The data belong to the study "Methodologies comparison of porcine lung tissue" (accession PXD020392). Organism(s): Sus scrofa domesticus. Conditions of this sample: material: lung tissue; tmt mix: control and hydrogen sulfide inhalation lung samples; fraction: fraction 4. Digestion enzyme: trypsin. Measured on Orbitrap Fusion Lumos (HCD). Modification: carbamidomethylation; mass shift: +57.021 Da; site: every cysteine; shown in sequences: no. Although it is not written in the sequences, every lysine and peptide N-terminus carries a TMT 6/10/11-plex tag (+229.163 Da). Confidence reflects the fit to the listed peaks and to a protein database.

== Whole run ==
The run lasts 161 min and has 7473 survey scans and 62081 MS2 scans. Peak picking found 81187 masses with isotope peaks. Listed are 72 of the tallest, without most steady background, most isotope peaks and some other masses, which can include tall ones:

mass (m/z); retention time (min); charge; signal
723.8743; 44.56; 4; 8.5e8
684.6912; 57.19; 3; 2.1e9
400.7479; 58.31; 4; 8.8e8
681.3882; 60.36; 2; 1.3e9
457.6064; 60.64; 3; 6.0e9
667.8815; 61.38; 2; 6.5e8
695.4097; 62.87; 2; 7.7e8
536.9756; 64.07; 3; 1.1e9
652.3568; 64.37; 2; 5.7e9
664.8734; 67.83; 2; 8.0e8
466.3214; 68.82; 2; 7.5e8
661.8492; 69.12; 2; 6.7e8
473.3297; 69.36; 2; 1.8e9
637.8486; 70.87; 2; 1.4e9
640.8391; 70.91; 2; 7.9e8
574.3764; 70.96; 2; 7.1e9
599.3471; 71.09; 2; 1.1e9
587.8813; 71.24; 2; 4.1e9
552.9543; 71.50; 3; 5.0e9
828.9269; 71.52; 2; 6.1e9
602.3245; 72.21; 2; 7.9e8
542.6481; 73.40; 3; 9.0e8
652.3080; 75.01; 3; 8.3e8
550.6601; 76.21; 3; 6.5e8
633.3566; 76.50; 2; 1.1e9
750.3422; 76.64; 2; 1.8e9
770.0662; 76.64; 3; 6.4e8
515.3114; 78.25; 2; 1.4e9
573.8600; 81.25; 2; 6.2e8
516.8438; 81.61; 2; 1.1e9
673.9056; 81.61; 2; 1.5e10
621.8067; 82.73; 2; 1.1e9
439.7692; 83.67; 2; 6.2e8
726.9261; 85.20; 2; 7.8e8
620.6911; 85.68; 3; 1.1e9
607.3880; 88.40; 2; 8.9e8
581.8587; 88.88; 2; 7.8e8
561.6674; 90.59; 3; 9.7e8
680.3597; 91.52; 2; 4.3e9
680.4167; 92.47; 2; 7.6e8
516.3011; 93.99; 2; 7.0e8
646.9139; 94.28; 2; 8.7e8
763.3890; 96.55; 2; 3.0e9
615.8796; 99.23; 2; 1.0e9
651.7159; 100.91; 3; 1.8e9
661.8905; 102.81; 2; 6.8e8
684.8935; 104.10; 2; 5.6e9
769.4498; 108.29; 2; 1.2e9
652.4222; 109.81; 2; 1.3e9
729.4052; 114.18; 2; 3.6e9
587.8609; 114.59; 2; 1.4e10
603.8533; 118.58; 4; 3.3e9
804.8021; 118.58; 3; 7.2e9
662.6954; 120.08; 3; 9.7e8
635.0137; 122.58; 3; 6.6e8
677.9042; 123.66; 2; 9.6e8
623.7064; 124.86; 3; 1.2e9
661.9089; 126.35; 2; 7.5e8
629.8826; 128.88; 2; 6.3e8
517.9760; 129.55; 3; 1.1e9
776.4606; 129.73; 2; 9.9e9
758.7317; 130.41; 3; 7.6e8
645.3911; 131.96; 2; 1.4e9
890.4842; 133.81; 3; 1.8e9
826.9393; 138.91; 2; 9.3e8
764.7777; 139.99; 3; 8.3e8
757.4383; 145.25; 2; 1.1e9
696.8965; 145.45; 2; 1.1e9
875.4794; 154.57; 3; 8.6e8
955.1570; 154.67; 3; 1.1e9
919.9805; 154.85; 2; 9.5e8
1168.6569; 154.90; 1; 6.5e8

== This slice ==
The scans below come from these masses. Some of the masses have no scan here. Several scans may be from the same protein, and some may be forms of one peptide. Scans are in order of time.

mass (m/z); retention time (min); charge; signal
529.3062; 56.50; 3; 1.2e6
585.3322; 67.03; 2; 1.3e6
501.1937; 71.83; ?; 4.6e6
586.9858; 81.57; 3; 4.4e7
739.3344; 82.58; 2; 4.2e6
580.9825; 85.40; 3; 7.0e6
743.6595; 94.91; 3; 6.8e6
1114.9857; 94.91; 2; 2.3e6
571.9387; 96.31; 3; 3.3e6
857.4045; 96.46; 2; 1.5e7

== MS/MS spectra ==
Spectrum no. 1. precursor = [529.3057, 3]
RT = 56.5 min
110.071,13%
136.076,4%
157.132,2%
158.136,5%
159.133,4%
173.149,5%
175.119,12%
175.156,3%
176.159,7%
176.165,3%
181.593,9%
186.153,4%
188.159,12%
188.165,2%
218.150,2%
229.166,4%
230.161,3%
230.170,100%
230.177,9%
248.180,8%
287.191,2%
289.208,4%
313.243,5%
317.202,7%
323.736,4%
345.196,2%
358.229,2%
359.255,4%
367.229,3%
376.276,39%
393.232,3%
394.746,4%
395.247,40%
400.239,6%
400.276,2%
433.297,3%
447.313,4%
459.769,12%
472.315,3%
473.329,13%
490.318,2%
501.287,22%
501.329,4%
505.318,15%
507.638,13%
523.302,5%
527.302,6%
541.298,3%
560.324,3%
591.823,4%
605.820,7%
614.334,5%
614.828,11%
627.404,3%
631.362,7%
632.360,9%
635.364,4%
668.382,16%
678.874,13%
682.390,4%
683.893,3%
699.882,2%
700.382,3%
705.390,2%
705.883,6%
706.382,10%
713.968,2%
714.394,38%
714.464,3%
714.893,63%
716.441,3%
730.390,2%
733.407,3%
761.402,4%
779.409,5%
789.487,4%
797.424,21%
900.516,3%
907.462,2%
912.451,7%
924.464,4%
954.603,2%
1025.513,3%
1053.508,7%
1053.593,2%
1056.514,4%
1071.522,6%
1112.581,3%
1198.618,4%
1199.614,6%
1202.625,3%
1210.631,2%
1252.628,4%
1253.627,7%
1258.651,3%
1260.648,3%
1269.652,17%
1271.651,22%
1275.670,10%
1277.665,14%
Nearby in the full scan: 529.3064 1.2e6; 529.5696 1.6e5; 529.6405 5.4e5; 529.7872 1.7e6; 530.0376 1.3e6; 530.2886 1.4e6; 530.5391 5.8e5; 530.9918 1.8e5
Plausible peptides:
1) SKDEYEK: near certain
From: Serine and arginine rich splicing factor 6 (A0A8D1T2I2)
Peaks accounted for: 376.276 y1, 505.318 y2, 668.382 y3, 797.424 y4, 912.451 y5, 635.364 y6++, 317.202 b1, 789.487 b3, 395.247 b3++, 459.769 b4++, 541.298 b5++, 1210.631 b6, 605.820 b6++, 779.409 y4-H2O, 900.516 b4-H2O, 289.208 a1, 523.302 p-H2O+++, 136.076 Imm-Y, 230.170 intact tag

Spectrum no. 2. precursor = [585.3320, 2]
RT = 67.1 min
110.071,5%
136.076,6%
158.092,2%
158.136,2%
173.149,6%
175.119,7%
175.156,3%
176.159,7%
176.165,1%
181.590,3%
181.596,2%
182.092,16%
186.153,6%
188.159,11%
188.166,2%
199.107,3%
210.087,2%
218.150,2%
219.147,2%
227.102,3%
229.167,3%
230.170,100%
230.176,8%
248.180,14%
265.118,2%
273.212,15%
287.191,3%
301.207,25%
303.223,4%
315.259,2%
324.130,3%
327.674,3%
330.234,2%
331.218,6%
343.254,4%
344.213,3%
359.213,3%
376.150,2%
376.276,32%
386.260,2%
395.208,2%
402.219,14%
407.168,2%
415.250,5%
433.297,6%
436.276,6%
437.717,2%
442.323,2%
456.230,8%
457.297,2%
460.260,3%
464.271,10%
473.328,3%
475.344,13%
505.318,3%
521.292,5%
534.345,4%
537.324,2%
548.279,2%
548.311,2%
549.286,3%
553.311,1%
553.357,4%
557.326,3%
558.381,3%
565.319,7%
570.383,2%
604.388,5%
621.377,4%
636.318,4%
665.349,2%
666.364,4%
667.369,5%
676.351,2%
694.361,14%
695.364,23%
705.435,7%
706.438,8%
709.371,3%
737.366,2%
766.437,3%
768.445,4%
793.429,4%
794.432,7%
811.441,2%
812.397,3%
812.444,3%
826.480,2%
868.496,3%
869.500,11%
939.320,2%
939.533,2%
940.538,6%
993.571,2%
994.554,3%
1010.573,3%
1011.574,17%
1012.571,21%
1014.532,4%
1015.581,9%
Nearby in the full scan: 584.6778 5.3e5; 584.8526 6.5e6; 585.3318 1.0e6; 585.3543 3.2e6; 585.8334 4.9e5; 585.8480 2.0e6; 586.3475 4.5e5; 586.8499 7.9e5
Plausible peptides:
1) GDFSTGK: very likely
From: Thyroid hormone receptor-associated protein 3 (THRAP3, A0A4X1VYM7)
Peaks accounted for: 376.276 y1, 433.297 y2, 534.345 y3, 621.377 y4, 768.445 y5, 287.191 b1, 402.219 b2, 549.286 b3, 636.318 b4, 737.366 b5, 521.292 a3, 709.371 a5, 230.170 intact tag

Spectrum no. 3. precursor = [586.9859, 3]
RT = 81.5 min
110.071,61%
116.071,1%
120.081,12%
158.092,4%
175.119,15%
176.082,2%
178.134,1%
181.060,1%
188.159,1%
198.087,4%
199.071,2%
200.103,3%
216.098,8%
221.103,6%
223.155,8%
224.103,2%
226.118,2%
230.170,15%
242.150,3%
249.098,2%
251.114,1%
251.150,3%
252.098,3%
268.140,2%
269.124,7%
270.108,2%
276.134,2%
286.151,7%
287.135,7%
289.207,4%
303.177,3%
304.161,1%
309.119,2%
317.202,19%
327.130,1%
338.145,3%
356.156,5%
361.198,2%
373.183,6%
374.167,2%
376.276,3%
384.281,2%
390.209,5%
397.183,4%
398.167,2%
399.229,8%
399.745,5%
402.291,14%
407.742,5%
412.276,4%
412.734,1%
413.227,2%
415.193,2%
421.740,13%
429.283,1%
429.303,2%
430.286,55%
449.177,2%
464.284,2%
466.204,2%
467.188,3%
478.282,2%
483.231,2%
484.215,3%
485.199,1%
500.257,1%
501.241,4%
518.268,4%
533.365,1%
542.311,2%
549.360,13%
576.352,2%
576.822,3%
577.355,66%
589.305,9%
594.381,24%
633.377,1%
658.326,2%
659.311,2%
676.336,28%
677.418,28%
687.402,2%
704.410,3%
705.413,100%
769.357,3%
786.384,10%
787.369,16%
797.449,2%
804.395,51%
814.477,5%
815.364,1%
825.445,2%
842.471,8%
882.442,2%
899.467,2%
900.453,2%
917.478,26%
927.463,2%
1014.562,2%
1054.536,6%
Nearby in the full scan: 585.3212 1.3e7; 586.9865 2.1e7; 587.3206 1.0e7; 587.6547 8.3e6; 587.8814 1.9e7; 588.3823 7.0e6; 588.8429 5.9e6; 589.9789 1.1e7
Plausible peptides:
1) SIFQHIQSAQSQR: near certain
From: Thyroid hormone receptor-associated protein 3 (THRAP3, A0A4X1VYM7)
Peaks accounted for: 175.119 y1, 303.177 y2, 390.209 y3, 518.268 y4, 589.305 y5, 676.336 y6, 804.395 y7, 917.478 y8, 1054.536 y9, 317.202 b1, 430.286 b2, 577.355 b3, 705.413 b4, 842.471 b5, 421.740 b5++, 478.282 b6++, 542.311 b7++, 158.092 y1-NH3, 286.151 y2-NH3, 373.183 y3-NH3, 500.257 y4-H2O, 501.241 y4-NH3, 658.326 y6-H2O, 659.311 y6-NH3, 786.384 y7-H2O, 787.369 y7-NH3, 899.467 y8-H2O, 900.453 y8-NH3, 412.276 b2-H2O, 687.402 b4-H2O, 825.445 b5-NH3, 412.734 b5-H2O++, 413.227 b5-NH3++, 576.822 b8-H2O++, 289.207 a1, 402.291 a2, 549.360 a3, 677.418 a4, 814.477 a5, 198.087 internal QS-H2O, 200.103 internal AQ, 216.098 internal QS, 223.155 internal HI-CO, 242.150 internal IQ, 251.150 internal HI, 269.124 internal QSA-H2O, 276.134 internal FQ, 287.135 internal QSA, 374.167 internal SAQS, 415.193 internal QSAQ, 110.071 Imm-H, 120.081 Imm-F, 230.170 intact tag

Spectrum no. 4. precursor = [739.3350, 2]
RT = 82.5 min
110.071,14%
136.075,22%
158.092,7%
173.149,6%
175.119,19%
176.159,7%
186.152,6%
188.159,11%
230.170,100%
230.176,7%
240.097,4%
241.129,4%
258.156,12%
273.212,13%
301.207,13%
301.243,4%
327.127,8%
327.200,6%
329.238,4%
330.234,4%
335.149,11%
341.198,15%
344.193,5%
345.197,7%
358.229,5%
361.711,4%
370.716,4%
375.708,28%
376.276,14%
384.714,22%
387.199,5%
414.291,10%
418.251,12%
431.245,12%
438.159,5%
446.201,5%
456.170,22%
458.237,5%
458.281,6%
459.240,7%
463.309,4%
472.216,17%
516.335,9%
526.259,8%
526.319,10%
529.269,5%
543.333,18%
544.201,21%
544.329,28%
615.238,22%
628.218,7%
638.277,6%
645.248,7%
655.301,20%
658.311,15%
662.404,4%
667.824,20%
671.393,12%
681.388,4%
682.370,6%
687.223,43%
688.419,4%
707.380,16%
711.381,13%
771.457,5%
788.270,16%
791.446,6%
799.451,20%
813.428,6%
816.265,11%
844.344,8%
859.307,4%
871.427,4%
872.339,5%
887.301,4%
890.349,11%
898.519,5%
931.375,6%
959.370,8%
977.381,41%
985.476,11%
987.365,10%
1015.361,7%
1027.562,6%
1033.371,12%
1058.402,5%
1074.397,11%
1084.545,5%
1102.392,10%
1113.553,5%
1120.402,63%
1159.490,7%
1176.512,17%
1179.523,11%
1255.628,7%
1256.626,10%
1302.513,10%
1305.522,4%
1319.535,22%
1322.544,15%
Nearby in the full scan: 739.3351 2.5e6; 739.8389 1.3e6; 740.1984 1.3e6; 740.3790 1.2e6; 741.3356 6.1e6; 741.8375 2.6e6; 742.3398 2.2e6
Plausible peptides: unidentified
Several fragments fit a peptide of similar m/z: ALEQQVEEM(+15.99)R (2+), giving 175.119 y1, 414.291 b2, 543.333 b3, 671.393 b4, 799.451 b5, 898.519 b6, 1027.562 b7

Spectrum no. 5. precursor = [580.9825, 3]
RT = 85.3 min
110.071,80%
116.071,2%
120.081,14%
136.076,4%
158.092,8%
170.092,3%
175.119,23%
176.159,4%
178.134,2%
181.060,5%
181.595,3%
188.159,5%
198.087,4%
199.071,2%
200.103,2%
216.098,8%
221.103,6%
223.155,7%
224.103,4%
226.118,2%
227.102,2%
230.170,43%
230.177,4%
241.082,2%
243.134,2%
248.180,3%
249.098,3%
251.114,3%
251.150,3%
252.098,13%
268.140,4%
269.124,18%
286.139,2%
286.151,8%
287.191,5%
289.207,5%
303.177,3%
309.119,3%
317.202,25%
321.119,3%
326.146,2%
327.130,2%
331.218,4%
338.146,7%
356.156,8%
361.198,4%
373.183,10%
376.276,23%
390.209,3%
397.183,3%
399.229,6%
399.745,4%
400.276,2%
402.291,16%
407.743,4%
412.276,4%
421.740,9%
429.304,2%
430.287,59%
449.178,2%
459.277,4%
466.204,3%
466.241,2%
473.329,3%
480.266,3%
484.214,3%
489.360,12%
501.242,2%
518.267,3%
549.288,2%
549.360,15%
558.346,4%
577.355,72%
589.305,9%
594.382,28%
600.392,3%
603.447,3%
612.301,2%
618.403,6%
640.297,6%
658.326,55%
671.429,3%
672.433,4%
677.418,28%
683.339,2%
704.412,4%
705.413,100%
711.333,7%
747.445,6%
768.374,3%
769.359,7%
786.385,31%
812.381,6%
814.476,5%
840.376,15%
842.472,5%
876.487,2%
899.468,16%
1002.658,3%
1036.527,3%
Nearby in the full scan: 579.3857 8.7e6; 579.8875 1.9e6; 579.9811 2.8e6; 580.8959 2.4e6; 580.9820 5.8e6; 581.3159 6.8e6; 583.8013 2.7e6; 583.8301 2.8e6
Relative to scan 3, this peptide measures about 18.01 Da lighter. The peaks in common include scan 3's b4, b5, b5++, y1, y2, y3, y4 and y5. Shifted by that mass: scan 3's y6 to 658.326, y7 to 786.385, y8 to 899.468, y9 to 1036.527.
Plausible peptides:
1) SIFQHIQS(-18.01)AQSQR: very likely
From: Thyroid hormone receptor-associated protein 3 (THRAP3, A0A4X1VYM7)
Peaks accounted for: 175.119 y1, 303.177 y2, 390.209 y3, 518.267 y4, 589.305 y5, 658.326 y6, 786.385 y7, 899.468 y8, 1036.527 y9, 317.202 b1, 430.287 b2, 577.355 b3, 705.413 b4, 842.472 b5, 421.740 b5++, 158.092 y1-NH3, 286.151 y2-NH3, 373.183 y3-NH3, 501.242 y4-NH3, 768.374 y7-H2O, 769.359 y7-NH3, 412.276 b2-H2O, 289.207 a1, 402.291 a2, 549.360 a3, 677.418 a4, 814.476 a5, 170.092 internal QS(-18.01)-CO, 198.087 internal QS(-18.01), 200.103 internal AQ, 216.098 internal QS, 223.155 internal HI-CO, 251.114 internal QS(-18.01)A-H2O, 251.150 internal HI, 269.124 internal QS(-18.01)A, 356.156 internal S(-18.01)AQS, 397.183 internal QS(-18.01)AQ, 110.071 Imm-H, 120.081 Imm-F, 230.170 intact tag

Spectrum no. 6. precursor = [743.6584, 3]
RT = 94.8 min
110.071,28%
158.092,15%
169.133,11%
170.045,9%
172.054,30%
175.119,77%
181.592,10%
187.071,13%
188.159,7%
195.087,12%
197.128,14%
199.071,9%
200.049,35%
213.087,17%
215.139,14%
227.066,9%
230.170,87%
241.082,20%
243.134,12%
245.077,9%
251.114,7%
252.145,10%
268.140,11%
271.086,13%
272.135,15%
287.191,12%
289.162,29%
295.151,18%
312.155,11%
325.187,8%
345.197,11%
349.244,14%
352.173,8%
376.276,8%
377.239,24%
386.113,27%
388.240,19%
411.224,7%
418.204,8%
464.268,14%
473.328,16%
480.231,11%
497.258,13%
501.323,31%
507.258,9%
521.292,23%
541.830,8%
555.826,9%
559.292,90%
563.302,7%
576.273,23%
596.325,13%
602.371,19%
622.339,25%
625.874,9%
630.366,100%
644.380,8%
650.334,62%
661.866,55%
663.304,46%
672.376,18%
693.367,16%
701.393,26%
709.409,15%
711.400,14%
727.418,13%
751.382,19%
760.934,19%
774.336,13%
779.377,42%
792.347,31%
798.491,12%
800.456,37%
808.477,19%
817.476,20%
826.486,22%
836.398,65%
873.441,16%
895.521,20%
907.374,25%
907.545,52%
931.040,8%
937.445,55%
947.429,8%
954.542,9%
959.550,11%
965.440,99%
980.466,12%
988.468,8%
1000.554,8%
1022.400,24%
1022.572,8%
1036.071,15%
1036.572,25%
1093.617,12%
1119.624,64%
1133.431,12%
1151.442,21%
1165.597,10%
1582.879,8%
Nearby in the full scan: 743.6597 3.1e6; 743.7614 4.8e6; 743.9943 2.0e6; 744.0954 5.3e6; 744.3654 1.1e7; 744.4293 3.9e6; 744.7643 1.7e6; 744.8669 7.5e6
Plausible peptides:
1) FSGEEGEIEDDESGTENR: near certain
From: Thyroid hormone receptor-associated protein 3 (THRAP3, A0A4X1VYM7)
Peaks accounted for: 175.119 y1, 289.162 y2, 418.204 y3, 576.273 y5, 663.304 y6, 792.347 y7, 907.374 y8, 1022.400 y9, 1151.442 y10, 377.239 b1, 464.268 b2, 521.292 b3, 650.334 b4, 779.377 b5, 836.398 b6, 965.440 b7, 158.092 y1-NH3, 272.135 y2-NH3, 774.336 y7-H2O, 1133.431 y10-H2O, 947.429 b7-H2O, 349.244 a1, 622.339 a4, 751.382 a5, 937.445 a7, 230.170 intact tag
Further peaks fit a co-eluting peptide: GTLEPVQRPDVVLVGAGHR (3+), giving 388.240 b2, 497.258 y5, 501.323 b3, 596.325 y6, 630.366 b4, 709.409 y7, 727.418 b5, 808.477 y8, 826.486 b6, 907.545 y9, 954.542 b7, 1022.572 y10, 1119.624 y11

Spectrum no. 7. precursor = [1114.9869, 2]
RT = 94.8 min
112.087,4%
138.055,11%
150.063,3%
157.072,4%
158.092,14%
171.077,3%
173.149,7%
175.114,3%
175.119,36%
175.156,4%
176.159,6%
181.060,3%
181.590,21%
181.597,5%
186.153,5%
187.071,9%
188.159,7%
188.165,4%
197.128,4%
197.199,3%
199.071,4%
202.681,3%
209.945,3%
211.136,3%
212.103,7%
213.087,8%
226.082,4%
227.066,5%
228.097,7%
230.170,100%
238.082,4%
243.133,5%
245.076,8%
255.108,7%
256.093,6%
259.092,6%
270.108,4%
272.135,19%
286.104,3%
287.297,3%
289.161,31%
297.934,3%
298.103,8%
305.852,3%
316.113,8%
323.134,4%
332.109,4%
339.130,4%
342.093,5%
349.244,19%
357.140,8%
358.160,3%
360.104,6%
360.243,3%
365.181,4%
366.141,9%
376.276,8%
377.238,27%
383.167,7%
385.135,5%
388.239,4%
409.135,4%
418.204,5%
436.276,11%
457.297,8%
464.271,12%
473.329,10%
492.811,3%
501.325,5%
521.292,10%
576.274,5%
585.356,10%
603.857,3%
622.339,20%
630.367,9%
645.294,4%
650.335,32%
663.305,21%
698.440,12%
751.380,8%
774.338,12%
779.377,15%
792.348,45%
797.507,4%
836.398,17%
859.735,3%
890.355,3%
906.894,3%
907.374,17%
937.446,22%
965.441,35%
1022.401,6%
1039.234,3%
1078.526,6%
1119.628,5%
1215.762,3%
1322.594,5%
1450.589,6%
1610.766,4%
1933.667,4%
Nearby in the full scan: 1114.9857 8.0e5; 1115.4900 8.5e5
The same neutral mass as scan 6, in a different charge state and at about the same time. The peaks in common include that scan's y1, y2, y3, y5, y6, y7, y8 and y9.
Plausible peptides:
1) FSGEEGEIEDDESGTENR: near certain
From: Thyroid hormone receptor-associated protein 3 (THRAP3, A0A4X1VYM7)
Peaks accounted for: 175.119 y1, 289.161 y2, 418.204 y3, 576.274 y5, 663.305 y6, 792.348 y7, 907.374 y8, 1022.401 y9, 1450.589 y13, 377.238 b1, 464.271 b2, 521.292 b3, 650.335 b4, 779.377 b5, 836.398 b6, 965.441 b7, 1078.526 b8, 1322.594 b10, 158.092 y1-NH3, 272.135 y2-NH3, 645.294 y6-H2O, 774.338 y7-H2O, 890.355 y8-NH3, 349.244 a1, 436.276 a2, 622.339 a4, 751.380 a5, 937.446 a7, 187.071 internal GE, 227.066 internal ED-H2O, 243.133 internal EI, 245.076 internal ED, 259.092 internal EE, 298.103 internal GEE-H2O, 316.113 internal GEE, 332.109 internal DES, 342.093 internal EDD-H2O, 358.160 internal IED, 360.104 internal EDD, 112.087 Imm-R-NH3, 230.170 intact tag

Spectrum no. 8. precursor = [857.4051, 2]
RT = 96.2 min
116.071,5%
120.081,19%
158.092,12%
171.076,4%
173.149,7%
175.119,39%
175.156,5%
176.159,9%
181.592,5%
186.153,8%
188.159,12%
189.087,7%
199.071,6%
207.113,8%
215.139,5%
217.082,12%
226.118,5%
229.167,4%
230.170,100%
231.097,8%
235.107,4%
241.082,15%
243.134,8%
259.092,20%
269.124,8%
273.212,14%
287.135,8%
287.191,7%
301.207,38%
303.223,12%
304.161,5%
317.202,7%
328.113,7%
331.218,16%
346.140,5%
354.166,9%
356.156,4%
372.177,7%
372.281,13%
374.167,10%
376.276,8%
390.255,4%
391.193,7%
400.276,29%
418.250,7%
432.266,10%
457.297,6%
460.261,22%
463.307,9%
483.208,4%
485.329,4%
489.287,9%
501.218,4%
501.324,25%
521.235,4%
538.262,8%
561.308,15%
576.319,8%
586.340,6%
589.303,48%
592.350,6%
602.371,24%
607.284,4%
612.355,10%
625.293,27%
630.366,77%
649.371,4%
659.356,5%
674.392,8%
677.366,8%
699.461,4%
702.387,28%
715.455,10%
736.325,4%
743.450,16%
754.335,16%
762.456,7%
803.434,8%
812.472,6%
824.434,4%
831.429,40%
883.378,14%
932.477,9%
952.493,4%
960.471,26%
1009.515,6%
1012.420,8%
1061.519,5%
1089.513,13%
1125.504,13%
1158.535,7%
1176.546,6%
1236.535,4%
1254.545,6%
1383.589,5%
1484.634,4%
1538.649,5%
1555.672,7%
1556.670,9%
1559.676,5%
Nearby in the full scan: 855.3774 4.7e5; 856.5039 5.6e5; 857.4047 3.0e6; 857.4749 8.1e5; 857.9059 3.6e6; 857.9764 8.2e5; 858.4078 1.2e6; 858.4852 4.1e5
Plausible peptides:
1) TEELEEESFSER: near certain
From: Thyroid hormone receptor-associated protein 3 (THRAP3, A0A4X1VYM7)
Peaks accounted for: 175.119 y1, 304.161 y2, 391.193 y3, 538.262 y4, 625.293 y5, 754.335 y6, 883.378 y7, 1012.420 y8, 1125.504 y9, 1254.545 y10, 1383.589 y11, 331.218 b1, 460.261 b2, 589.303 b3, 702.387 b4, 831.429 b5, 960.471 b6, 1089.513 b7, 1176.546 b8, 158.092 y1-NH3, 287.135 y2-NH3, 374.167 y3-NH3, 521.235 y4-NH3, 607.284 y5-H2O, 736.325 y6-H2O, 1236.535 y10-H2O, 1158.535 b8-H2O, 303.223 a1, 432.266 a2, 561.308 a3, 674.392 a4, 803.434 a5, 932.477 a6, 1061.519 a7, 354.166 internal EEL-H2O, 372.177 internal EEL, 501.218 internal EELE, 120.081 Imm-F, 230.170 intact tag

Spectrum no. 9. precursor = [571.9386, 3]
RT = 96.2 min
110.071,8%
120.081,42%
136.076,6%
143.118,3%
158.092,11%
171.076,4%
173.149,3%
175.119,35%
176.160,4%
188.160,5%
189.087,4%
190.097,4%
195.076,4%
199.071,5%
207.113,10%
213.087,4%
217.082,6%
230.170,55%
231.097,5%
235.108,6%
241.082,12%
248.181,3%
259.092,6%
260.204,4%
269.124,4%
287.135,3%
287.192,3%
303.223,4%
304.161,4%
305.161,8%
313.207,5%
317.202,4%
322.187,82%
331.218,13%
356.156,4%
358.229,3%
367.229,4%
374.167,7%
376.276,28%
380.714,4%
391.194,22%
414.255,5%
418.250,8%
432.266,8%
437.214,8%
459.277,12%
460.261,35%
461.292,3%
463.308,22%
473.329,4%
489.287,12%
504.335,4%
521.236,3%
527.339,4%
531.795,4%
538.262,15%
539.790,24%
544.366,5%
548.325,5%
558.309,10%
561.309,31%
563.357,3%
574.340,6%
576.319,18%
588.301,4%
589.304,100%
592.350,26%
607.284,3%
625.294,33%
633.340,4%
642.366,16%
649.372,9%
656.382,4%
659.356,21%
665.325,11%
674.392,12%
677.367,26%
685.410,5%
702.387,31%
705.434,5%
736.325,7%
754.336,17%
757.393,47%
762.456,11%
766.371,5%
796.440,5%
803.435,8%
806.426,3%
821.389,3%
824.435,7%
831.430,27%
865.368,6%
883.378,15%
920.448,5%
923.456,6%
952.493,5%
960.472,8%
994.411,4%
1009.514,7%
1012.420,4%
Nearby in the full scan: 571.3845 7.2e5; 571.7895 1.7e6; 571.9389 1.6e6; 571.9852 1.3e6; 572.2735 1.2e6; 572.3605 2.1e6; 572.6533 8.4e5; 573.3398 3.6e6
Same neutral mass as scan 8, in a different charge state and at about the same time. Shared peaks include that scan's y1, y2, y3, y4, y5, y6, y7 and y8.
Plausible peptides:
1) TEELEEESFSER: near certain
From: Thyroid hormone receptor-associated protein 3 (THRAP3, A0A4X1VYM7)
Peaks accounted for: 175.119 y1, 304.161 y2, 391.194 y3, 538.262 y4, 625.294 y5, 754.336 y6, 883.378 y7, 1012.420 y8, 331.218 b1, 460.261 b2, 589.304 b3, 702.387 b4, 831.430 b5, 960.472 b6, 158.092 y1-NH3, 287.135 y2-NH3, 374.167 y3-NH3, 521.236 y4-NH3, 607.284 y5-H2O, 736.325 y6-H2O, 865.368 y7-H2O, 994.411 y8-H2O, 303.223 a1, 432.266 a2, 561.309 a3, 674.392 a4, 803.435 a5, 189.087 internal ES-CO, 199.071 internal ES-H2O, 207.113 internal SF-CO, 217.082 internal ES, 231.097 internal EE-CO, 235.108 internal SF, 241.082 internal EE-H2O, 259.092 internal EE, 120.081 Imm-F, 230.170 intact tag
Further peaks fit a co-eluting peptide: STASTFQGIESK (3+), giving 376.276 y1, 418.250 b2, 463.308 y2, 489.287 b3, 576.319 b4, 592.350 y3, 677.367 b5, 705.434 y4, 762.456 y5, 824.435 b6, 952.493 b7, 1009.514 b8

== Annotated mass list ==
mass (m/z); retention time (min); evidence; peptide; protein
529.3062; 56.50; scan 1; SKDEYEK; Serine and arginine rich splicing factor 6 (A0A8D1T2I2)
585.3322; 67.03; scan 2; GDFSTGK; THRAP3
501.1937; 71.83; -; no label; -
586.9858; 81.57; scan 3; SIFQHIQSAQSQR; THRAP3
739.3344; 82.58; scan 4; no label; -
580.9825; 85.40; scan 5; SIFQHIQS(-18.01)AQSQR; THRAP3
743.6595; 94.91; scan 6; FSGEEGEIEDDESGTENR; THRAP3
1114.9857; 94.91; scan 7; FSGEEGEIEDDESGTENR; THRAP3
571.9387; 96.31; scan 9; TEELEEESFSER; THRAP3
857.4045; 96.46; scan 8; TEELEEESFSER; THRAP3

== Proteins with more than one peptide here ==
- Scans 2, 3, 5, 6, 7, 8 and 9: 4 peptides of Thyroid hormone receptor-associated protein 3 (THRAP3, A0A4X1VYM7). These scans cover residues 489-500, 556-562, 613-625 and 930-947 of its 958 residues.